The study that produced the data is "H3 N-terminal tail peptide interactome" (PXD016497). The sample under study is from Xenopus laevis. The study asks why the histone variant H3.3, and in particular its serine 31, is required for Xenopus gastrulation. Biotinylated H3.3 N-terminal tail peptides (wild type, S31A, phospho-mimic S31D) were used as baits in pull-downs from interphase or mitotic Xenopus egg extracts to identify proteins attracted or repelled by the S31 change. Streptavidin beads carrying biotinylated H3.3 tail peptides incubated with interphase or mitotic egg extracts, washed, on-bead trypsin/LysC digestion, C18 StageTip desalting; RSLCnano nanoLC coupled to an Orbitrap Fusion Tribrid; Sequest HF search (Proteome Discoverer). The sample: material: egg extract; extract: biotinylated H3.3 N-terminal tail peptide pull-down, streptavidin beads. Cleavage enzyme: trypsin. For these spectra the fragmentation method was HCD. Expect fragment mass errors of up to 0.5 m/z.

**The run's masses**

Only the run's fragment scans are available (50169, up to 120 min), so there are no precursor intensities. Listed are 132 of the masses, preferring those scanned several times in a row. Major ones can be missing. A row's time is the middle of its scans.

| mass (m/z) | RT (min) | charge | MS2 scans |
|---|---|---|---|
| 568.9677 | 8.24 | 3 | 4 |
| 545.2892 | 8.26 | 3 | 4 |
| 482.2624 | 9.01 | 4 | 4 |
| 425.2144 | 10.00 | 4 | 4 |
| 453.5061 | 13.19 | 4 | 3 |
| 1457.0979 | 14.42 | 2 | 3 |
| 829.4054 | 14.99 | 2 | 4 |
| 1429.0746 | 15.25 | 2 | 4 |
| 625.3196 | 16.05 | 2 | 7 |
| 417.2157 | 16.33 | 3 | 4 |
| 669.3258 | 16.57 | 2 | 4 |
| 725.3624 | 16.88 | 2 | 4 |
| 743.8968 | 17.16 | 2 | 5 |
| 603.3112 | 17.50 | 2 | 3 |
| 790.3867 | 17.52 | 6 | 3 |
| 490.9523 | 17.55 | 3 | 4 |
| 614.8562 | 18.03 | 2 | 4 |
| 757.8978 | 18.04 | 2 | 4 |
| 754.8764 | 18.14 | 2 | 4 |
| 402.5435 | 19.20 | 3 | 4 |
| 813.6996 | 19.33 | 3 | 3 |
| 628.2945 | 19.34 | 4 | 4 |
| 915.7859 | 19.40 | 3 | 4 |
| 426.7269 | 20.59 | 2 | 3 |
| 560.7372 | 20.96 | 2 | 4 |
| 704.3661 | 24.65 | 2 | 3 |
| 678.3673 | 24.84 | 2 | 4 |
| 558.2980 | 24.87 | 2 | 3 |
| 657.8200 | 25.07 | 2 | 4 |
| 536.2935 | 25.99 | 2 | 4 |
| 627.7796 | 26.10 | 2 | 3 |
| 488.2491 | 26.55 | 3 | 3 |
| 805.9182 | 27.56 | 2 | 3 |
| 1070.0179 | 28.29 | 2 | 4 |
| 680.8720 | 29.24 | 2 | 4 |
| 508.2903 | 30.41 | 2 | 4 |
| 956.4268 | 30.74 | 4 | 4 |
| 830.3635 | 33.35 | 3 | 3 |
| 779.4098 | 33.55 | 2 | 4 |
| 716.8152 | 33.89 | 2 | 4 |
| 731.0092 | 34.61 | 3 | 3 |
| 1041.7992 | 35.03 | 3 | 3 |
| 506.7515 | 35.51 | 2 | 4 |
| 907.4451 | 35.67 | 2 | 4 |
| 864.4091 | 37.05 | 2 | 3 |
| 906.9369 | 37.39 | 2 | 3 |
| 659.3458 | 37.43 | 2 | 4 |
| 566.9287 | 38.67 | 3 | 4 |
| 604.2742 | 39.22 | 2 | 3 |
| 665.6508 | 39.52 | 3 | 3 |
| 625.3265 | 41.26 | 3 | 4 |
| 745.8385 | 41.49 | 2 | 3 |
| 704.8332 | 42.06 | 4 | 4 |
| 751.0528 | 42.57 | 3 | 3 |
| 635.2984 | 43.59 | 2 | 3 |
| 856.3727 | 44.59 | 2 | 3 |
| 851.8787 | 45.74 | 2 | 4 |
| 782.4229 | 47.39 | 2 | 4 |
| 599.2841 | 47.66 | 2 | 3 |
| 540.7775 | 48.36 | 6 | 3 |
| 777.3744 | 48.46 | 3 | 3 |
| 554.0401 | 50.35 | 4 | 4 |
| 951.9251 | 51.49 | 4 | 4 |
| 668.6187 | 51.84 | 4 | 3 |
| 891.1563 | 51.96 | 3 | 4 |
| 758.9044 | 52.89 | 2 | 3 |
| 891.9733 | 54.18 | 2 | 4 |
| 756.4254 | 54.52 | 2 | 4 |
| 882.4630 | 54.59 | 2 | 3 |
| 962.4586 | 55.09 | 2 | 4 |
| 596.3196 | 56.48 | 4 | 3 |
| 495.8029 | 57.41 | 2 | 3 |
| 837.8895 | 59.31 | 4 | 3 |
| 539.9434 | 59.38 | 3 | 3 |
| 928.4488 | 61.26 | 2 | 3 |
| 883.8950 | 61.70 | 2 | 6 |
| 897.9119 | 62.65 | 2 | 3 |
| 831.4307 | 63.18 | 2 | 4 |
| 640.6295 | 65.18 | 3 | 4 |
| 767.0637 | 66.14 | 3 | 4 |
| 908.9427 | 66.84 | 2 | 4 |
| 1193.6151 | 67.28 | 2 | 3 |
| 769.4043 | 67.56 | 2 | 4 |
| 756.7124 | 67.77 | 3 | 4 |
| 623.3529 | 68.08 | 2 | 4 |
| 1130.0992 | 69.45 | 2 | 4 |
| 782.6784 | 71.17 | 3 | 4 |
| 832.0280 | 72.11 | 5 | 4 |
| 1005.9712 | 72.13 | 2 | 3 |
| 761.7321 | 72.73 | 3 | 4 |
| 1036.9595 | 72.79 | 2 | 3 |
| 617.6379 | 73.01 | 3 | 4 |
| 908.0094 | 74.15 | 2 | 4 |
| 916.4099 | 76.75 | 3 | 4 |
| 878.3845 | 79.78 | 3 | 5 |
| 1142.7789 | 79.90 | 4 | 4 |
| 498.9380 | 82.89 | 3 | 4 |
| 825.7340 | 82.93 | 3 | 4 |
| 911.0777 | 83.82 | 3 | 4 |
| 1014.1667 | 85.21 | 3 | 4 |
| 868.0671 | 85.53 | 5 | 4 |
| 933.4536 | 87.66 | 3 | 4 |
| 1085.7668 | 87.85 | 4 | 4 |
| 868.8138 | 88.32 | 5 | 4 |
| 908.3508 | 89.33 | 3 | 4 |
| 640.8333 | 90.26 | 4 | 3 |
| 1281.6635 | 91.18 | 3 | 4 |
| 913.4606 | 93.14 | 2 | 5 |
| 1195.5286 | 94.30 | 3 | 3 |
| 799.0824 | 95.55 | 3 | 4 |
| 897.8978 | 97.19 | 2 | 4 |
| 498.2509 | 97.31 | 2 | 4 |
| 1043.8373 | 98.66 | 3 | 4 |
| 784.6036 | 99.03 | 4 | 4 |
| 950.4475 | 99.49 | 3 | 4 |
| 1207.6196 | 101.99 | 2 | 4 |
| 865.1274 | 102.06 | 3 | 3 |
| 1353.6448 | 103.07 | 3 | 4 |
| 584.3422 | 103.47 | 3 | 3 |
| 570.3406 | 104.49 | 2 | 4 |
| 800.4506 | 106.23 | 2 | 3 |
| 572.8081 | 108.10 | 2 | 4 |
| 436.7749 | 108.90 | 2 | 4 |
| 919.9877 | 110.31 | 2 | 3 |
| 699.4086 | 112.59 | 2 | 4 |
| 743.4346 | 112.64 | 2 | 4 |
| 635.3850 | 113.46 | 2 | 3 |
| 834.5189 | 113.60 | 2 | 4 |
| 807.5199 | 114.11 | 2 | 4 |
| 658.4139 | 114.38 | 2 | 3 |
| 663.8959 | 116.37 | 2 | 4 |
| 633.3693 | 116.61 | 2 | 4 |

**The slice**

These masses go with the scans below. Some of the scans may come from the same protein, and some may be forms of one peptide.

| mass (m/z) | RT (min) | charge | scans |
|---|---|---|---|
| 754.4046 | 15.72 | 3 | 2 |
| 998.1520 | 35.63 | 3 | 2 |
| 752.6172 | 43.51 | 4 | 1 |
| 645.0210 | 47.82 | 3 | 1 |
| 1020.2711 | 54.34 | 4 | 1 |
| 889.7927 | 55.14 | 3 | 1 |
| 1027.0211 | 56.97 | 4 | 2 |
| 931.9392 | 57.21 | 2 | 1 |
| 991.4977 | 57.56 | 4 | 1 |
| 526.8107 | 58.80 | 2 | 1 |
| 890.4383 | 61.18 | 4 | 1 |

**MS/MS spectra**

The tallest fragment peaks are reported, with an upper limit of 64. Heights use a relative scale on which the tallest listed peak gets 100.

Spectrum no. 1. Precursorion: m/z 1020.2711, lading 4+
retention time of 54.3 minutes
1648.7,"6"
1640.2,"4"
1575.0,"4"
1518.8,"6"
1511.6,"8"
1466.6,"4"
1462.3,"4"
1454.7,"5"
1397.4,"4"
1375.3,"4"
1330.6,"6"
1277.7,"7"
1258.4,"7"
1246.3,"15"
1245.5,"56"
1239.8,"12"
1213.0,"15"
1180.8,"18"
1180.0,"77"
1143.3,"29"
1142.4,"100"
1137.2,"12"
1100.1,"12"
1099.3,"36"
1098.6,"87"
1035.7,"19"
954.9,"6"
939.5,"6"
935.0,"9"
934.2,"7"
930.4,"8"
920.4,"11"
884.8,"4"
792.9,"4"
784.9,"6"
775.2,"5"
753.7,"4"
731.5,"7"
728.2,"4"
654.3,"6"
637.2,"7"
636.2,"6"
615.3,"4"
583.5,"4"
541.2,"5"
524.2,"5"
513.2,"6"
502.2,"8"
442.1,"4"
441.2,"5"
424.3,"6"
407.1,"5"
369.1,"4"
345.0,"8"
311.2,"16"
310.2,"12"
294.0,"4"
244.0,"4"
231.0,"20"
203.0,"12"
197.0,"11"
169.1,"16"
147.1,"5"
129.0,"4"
Peptide candidates: {"TENPVLMGMSSQNGQLRGPLKPSAGPGGGGTQTQQINQLK at M+1": "long shot, 35%", "other": "likely, 65%"}
Protein: ATP-dependent RNA helicase ddx6 (ddx6, P54824), if the peptide is right
Fragment ions: y34^3 (1142.4); y33^3 (1098.6); y35^3 (1180.0); b2 (231.0); y31^3 (1035.7); y36^3 (1213.0); a2 (203.0); y19^2 (920.4); y28^3 (935.0); b3 (345.0); y4 (502.2); b6-NH3 (637.2); b6 (654.3); b4-H2O (424.3); a5 (513.2); b6-H2O (636.2); b5-NH3 (524.2); y1 (147.1); b5 (541.2); y1-H2O (129.0); y5 (615.3)

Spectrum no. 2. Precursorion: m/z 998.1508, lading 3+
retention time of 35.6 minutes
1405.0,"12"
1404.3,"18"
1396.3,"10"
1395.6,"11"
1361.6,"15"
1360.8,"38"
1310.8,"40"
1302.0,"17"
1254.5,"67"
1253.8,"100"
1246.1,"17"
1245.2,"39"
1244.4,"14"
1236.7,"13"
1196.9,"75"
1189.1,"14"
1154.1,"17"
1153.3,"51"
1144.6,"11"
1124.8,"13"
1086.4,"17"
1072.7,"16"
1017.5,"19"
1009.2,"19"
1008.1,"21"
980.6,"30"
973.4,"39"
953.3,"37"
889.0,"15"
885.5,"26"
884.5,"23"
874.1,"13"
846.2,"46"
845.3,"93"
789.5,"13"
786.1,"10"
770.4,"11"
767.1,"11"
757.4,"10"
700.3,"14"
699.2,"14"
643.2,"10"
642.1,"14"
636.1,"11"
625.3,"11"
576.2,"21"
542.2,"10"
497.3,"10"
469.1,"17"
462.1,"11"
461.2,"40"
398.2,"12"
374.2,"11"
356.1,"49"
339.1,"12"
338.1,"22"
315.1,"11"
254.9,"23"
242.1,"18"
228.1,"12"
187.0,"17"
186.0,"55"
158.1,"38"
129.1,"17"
Peptide candidates: {"NASTINSGSQQQAQSMSSVIKPGDDWKK": "near certain, 99%"}
Protein: a variant or close relative of ATP-dependent RNA helicase ddx6 (ddx6, P54824)
Fragment ions: y23^2 (1253.8); y7 (845.3); y22^2 (1196.9); b2 (186.0); y21^2 (1153.3); b4-H2O (356.1); y7 iso1 (846.2); y3 (461.2); y8 (973.4); y25^2 (1360.8); a2 (158.1); y17^2 (953.3); b3-H2O (254.9); y4 (576.2); y18^2 (1017.5); y26^2 (1404.3); b5-H2O (469.1); y9 (1086.4); y16^2 (889.0); b14-H2O^2 (699.2); y14^2 (789.5); y20^2 (1124.8); y3 iso1 (462.1); b4 (374.2)

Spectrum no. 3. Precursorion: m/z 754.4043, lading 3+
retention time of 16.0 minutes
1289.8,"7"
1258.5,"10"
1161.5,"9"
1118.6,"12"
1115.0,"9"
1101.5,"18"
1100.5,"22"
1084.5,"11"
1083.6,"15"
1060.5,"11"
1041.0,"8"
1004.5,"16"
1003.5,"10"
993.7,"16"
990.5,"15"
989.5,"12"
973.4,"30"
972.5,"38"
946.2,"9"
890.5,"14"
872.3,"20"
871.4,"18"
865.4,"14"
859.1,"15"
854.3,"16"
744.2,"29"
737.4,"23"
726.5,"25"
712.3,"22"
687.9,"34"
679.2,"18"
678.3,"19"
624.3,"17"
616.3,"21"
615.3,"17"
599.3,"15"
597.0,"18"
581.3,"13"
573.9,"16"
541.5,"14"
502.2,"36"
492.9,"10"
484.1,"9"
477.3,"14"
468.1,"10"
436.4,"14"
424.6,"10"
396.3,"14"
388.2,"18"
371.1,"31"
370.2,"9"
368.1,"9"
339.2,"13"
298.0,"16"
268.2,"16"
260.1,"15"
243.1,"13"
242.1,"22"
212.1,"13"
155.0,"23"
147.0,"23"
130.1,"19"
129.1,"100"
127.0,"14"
Peptide candidates: {"GPLKPNAGPGGGGTQTQQINQLK": "near certain, 99%"}
Protein: a variant or close relative of ATP-dependent RNA helicase ddx6 (ddx6, P54824)
Fragment ions: y1-H2O (129.1); y8 (972.5); y4 (502.2); y3-NH3 (371.1); y8 iso1 (973.4); y1 (147.0); b2 (155.0); y2-H2O (242.1); y9 (1100.5); b10-NH3 (872.3); b7 (678.3); y3 (388.2); y9 iso1 (1101.5); y5 (615.3); b3 (268.2); y2 (260.1); a2 (127.0); y7^2 or b10-H2O^2 (436.4); b4 (396.3); b14^2 (581.3); b13 (1060.5); b12 (1003.5); y11 (1258.5); y3-H2O (370.2); b8^2 or a4 (368.1); b14 (1161.5); b15 (1289.8)

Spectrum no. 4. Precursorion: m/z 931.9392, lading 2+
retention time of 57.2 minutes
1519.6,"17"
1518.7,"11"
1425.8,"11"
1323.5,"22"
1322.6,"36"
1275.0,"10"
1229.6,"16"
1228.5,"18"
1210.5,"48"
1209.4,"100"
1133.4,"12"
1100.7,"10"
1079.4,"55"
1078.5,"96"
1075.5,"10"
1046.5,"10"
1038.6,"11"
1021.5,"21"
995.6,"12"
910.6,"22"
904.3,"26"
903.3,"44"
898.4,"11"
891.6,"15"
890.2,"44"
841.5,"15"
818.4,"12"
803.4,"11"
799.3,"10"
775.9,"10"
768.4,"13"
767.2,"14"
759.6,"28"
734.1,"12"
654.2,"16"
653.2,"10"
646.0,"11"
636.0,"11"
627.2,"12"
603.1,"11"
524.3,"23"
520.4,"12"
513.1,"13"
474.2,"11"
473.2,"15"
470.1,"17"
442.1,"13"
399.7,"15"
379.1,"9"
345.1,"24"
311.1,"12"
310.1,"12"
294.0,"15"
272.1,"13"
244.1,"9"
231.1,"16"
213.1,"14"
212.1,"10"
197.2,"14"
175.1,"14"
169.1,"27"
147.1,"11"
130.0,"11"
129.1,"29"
Peptide candidates: {"TENPVLMGMSSQN[Deamidated]GQLR": "very likely, 85%", "TENPVLMGMSSQ[Deamidated]NGQLR": "long shot, 10%", "TENPVLMGMSSQNGQ[Deamidated]LR": "long shot, 5%"}
Protein: ATP-dependent RNA helicase ddx6 (ddx6, P54824)
Fragment ions for the leading candidate: y11 (1209.4); y10 (1078.5); y10 iso1 (1079.4); y11 iso1 (1210.5); y8 (890.2); y12 (1322.6); b3 (345.1); b5-NH3 (524.3); y12 iso1 (1323.5); y9 (1021.5); b2 (231.1); b6 (654.2); y4 (473.2); b7-H2O (767.2); b2-H2O (213.1); y1 (175.1); b4 (442.1); y7 (803.4); y14 (1518.7)

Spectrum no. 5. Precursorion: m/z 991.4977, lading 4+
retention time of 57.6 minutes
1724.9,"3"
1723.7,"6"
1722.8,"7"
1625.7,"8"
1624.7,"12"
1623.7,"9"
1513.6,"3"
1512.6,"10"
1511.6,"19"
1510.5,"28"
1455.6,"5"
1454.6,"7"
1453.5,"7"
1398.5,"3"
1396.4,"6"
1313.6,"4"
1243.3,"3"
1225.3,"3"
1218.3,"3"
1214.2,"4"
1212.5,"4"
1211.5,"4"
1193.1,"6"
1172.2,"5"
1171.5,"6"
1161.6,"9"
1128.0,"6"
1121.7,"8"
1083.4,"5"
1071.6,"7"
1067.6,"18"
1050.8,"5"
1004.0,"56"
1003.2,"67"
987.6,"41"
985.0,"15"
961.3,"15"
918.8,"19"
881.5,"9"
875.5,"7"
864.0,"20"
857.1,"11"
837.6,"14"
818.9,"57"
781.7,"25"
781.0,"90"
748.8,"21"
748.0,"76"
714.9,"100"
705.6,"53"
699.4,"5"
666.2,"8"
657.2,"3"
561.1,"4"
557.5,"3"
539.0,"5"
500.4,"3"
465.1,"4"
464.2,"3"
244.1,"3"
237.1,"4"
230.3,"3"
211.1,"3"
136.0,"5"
Peptide candidates: {"TFRTERPVNSAAVSPIYDHVVLGGGQEAMDVTTTSTR": "very likely, 90%"}
Protein: Eukaryotic translation initiation factor 3 subunit I (eif3i, Q66J51)
Fragment ions: b19^3 (714.9); b21^3 (781.0); b20^3 (748.0); b18^2 (1003.2); b22^3 (818.9); y15 (1510.5); b16^2 (864.0); y15 iso1 (1511.6); b27^3 (961.3); b28^3 (985.0); b23^3 (837.6); y16 iso1 (1624.7); y16 (1623.7); y6 (666.2); y17 (1722.8); y14 (1453.5); y14 iso1 (1454.6); b19^2 (1071.6); y17 iso1 (1723.7); b10-NH3 (1171.5); y13 (1396.4); b9-H2O (1083.4); immonium Y (136.0); y11 (1211.5); b12-NH3 (1313.6); y11 iso1 (1212.5); y4 (464.2); b22-H2O^2 (1218.3)

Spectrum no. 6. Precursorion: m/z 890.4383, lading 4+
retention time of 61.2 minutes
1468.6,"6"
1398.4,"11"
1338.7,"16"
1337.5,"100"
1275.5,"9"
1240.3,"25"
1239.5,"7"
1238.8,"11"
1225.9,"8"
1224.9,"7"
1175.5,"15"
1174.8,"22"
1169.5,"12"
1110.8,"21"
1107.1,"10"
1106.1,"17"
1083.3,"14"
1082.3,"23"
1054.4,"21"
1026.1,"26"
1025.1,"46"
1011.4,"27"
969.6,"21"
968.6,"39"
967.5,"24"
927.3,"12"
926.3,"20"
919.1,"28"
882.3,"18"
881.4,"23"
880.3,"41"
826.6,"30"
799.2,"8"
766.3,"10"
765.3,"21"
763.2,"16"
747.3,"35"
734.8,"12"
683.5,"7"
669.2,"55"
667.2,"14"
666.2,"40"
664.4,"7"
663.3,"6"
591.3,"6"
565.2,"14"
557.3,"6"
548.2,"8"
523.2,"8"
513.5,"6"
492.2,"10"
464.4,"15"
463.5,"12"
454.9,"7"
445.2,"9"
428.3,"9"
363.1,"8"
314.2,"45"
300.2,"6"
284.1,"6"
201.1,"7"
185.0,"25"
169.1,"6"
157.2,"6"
Peptide candidates: {"TERPVNSAAVSPIYDHVVLGGGQEAMDVTTTSTR": "very likely, 90%"}
Protein: Eukaryotic translation initiation factor 3 subunit I (eif3i, Q66J51)
Fragment ions: a6 (669.2); b19^2 (1025.1); y8 (880.3); y6 (666.2); b18^2 (968.6); b24^3 (826.6); b17^2 (919.1); y9 (1011.4); y8 iso1 (881.4); y10 (1082.3); b23^2 (1174.8); y7 (765.3); b9 (926.3); y22^2 (1175.5); y10 iso1 (1083.3); y5 or b5-H2O (565.2); y6 iso1 (667.2); b9^2 (463.5); b9 iso1 (927.3); b24^2 (1238.8); b8^2 (428.3); y3 (363.1); y5-NH3 (548.2); b19^3 (683.5); b14-NH3 (1468.6)

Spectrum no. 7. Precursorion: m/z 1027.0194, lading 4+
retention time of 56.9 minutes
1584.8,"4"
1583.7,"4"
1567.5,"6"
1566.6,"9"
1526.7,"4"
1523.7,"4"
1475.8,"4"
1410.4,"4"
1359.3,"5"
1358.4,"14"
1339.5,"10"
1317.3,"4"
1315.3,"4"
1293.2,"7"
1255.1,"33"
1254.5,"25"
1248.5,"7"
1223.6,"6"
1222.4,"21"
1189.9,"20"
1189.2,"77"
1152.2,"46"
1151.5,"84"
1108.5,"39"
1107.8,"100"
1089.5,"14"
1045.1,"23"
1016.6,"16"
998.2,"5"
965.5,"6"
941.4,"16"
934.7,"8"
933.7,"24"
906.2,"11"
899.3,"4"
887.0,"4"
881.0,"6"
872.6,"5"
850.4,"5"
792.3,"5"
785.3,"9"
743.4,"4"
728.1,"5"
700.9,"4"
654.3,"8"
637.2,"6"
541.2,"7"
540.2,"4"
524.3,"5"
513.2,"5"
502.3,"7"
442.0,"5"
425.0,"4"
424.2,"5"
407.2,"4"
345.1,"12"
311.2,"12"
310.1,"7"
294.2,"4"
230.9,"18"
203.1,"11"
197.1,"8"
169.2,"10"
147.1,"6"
Against scan 4, the neutral mass is about 2242.18 Da heavier. Recurring here: scan 4's b2, b3, b4 and b6.
Peptide candidates: {"TENPVLMGMSSQN[Deamidated]GQLRGPLKPNAGPGGGGTQTQQINQLK": "toss-up, 60%", "TENPVLMGMSSQNGQLRGPLKPN[Deamidated]AGPGGGGTQTQQINQLK": "long shot, 10%", "TENPVLMGMSSQ[Deamidated]NGQLRGPLKPNAGPGGGGTQTQQINQLK": "long shot, 5%", "other": "long shot, 25%"}
Protein: a variant or close relative of ATP-dependent RNA helicase ddx6 (ddx6, P54824), if the peptide is right
Fragment ions for the leading candidate: y33^3 (1107.8); y34^3 (1151.5); y35^3 (1189.2); y37^3 (1254.5); y19^2 (933.7); y36^3 (1222.4); b2 (230.9); y27^2 or b27-H2O^2 (1358.4); b3 (345.1); a2 (203.1); b7 (785.3); b6 (654.3); b5 (541.2); y4 (502.3); y1 (147.1); a5 (513.2); b4-H2O (424.2); b4 (442.0); b5-NH3 (524.3); y16^2 (792.3); y16 (1583.7); y16 iso1 (1584.8); y15 (1526.7); y6 (743.4)

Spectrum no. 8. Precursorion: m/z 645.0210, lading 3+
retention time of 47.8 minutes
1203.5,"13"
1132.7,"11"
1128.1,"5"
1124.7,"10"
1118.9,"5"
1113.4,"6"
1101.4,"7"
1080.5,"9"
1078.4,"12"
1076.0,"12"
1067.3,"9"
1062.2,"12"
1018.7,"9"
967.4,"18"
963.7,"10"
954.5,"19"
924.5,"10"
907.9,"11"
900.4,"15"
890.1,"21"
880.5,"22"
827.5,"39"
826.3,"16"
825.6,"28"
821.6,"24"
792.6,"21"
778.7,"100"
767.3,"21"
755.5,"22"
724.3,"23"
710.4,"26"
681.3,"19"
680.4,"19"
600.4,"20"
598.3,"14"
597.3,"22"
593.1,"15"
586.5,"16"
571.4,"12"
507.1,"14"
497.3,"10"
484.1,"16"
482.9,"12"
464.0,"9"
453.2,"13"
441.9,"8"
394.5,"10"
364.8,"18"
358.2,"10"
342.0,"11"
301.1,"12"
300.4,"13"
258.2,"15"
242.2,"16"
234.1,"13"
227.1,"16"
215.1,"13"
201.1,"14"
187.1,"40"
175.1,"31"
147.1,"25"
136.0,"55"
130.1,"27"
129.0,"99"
Peptide candidates: {"KELLLIQQSLSSTEESK": "near certain, 99%"}
Protein: Huntingtin-interacting protein 1-related protein (XELAEV_18010617mg, A0A974DUG8)
Fragment ions: y1-H2O (129.0); b6 (710.4); y1 (147.1); b5 (597.3); y8 (880.5); y7 (767.3); y9 (967.4); b2 (258.2); y2 (234.1); y10-NH3 (1078.4)

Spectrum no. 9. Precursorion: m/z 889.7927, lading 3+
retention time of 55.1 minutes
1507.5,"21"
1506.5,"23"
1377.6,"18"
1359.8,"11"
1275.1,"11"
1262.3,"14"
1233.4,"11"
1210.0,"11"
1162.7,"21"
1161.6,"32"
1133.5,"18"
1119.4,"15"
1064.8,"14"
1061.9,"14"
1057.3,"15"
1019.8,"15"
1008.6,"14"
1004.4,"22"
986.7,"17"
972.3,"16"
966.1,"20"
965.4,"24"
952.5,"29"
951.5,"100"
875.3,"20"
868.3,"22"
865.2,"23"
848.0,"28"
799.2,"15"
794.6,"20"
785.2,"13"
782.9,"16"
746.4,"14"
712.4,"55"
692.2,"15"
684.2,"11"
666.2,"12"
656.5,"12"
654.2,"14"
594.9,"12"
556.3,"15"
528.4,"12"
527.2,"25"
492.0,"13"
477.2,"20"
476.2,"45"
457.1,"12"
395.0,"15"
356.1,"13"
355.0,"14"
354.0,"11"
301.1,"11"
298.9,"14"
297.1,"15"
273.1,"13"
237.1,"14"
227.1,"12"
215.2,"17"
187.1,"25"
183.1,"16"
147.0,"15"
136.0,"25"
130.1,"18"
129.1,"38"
Peptide candidates: {"HYALAGVYEEEDEPIPAQKPGILK": "near certain, 99%"}
Protein: Huntingtin-interacting protein 1-related protein (XELAEV_18010617mg, A0A974DUG8)
Fragment ions: y9 (951.5); b7 (712.4); y9^2 (476.2); y1-H2O (129.1); y11 (1161.6); y9 iso1 (952.5); immonium Y (136.0); y5 (527.2); b13 (1506.5); b9 (1004.4); y11 iso1 (1162.7); b13 iso1 (1507.5); b8 (875.3); b12 (1377.6); b10 (1133.5); b20^2 (1119.4); b5 (556.3); y1 (147.0); a2 (273.1); y5 iso1 (528.4); b2 (301.1); b3-H2O (354.0)

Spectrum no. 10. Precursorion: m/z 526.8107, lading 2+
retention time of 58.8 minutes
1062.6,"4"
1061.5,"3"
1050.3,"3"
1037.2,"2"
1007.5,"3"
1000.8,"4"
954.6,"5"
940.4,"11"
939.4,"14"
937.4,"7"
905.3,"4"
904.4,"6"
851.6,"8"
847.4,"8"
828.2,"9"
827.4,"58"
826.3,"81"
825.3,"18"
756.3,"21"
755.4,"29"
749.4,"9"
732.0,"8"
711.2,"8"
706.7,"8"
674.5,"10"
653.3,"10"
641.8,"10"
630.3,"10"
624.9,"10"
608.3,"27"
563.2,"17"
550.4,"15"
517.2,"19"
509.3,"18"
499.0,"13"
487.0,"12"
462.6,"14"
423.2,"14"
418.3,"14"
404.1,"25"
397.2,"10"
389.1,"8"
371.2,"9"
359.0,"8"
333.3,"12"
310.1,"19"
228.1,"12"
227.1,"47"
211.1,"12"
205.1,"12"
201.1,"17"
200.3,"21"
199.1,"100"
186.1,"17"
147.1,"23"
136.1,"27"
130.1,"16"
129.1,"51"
Peptide candidates: {"LLAFGQIYK": "near certain, 99%"}
Protein: Spermatid perinuclear RNA-binding protein (strbp, Q6DCD0)
Fragment ions: a2 (199.1); y7 (826.3); y1-H2O (129.1); b2 (227.1); y6 (755.4); immonium Y (136.1); y5 (608.3); y1 (147.1); y2 (310.1); y3 (423.2); y8 (939.4); y8 iso1 (940.4); b6 (630.3)

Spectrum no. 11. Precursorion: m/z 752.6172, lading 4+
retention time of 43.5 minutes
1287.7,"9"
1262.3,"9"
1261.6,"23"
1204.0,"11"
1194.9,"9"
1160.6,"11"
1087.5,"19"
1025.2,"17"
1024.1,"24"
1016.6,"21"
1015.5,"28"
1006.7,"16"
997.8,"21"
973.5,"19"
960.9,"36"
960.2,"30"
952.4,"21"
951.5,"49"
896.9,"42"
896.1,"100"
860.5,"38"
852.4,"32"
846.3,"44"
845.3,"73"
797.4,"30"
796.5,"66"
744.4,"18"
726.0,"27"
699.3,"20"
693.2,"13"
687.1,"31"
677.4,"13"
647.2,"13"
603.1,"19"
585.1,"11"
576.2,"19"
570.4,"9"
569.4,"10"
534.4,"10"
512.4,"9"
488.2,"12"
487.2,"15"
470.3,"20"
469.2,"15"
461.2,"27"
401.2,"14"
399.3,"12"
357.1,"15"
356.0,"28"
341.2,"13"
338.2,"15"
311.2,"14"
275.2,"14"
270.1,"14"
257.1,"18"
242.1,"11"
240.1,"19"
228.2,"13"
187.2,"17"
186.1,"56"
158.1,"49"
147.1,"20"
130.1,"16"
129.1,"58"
Peptide candidates: {"NASTINSGSQ[Deamidated]QQAQSMSSIIKPGDDWKK": "toss-up, 50%", "NASTIN[Deamidated]SGSQQQAQSMSSIIKPGDDWKK": "long shot, 10%", "N[Deamidated]ASTINSGSQQQAQSMSSIIKPGDDWKK": "long shot, 10%", "NASTINSGSQQ[Deamidated]QAQSMSSIIKPGDDWKK": "long shot, 10%", "other": "long shot, 20%"}
Protein: ATP-dependent RNA helicase ddx6 (ddx6, P54824)
Fragment ions for the leading candidate: y16^2 (896.1); y7 (845.3); y14^2 (796.5); y1-H2O (129.1); b2 (186.1); a2 (158.1); y7 iso1 (846.3); y15^2 (860.5); b17-H2O^2 (852.4); y17^2 (960.2); b4-H2O (356.0); y3 (461.2); y18^2 (1024.1); y23^2 (1261.6); y1 (147.1); y4 (576.2); y8 (973.5); y2-H2O (257.1); b5 (487.2); b5-H2O (469.2); y2 (275.2); y22^2 (1204.0); y21^2 (1160.6)

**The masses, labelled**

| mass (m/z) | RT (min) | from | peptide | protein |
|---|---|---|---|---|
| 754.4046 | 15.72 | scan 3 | GPLKPNAGPGGGGTQTQQINQLK | a variant or close relative of ddx6 |
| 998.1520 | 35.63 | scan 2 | NASTINSGSQQQAQSMSSVIKPGDDWKK | a variant or close relative of ddx6 |
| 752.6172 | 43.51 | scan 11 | NASTINSGSQ[Deamidated]QQAQSMSSIIKPGDDWKK (site uncertain) | ddx6 |
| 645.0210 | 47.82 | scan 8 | KELLLIQQSLSSTEESK | Huntingtin-interacting protein 1-related protein (A0A974DUG8) |
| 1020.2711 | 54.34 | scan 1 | TENPVLMGMSSQNGQLRGPLKPSAGPGGGGTQTQQINQLK at M+1 (only a guess) | ddx6, if the peptide is right |
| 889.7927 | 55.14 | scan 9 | HYALAGVYEEEDEPIPAQKPGILK | Huntingtin-interacting protein 1-related protein (A0A974DUG8) |
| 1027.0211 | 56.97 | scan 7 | TENPVLMGMSSQN[Deamidated]GQLRGPLKPNAGPGGGGTQTQQINQLK (uncertain) | a variant or close relative of ddx6, if the peptide is right |
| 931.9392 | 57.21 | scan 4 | TENPVLMGMSSQN[Deamidated]GQLR (site uncertain) | ddx6 |
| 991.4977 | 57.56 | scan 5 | TFRTERPVNSAAVSPIYDHVVLGGGQEAMDVTTTSTR | eif3i |
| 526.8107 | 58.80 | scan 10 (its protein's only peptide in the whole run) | LLAFGQIYK | strbp (rests on one peptide) |
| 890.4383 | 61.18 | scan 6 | TERPVNSAAVSPIYDHVVLGGGQEAMDVTTTSTR | eif3i |

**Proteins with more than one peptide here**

- Scans 2, 3, 4 and 11: 4 peptides of ATP-dependent RNA helicase ddx6 (ddx6, P54824) or of its close relatives. Scans 1 and 7 may belong here too.
- Scans 5 and 6: 2 peptides of Eukaryotic translation initiation factor 3 subunit I (eif3i, Q66J51). These scans cover residues 225-261 of its 325 residues.
- Scans 8 and 9: 2 peptides of Huntingtin-interacting protein 1-related protein (XELAEV_18010617mg, A0A974DUG8). These scans cover residues 527-543 and 1009-1032 of its 1064 residues.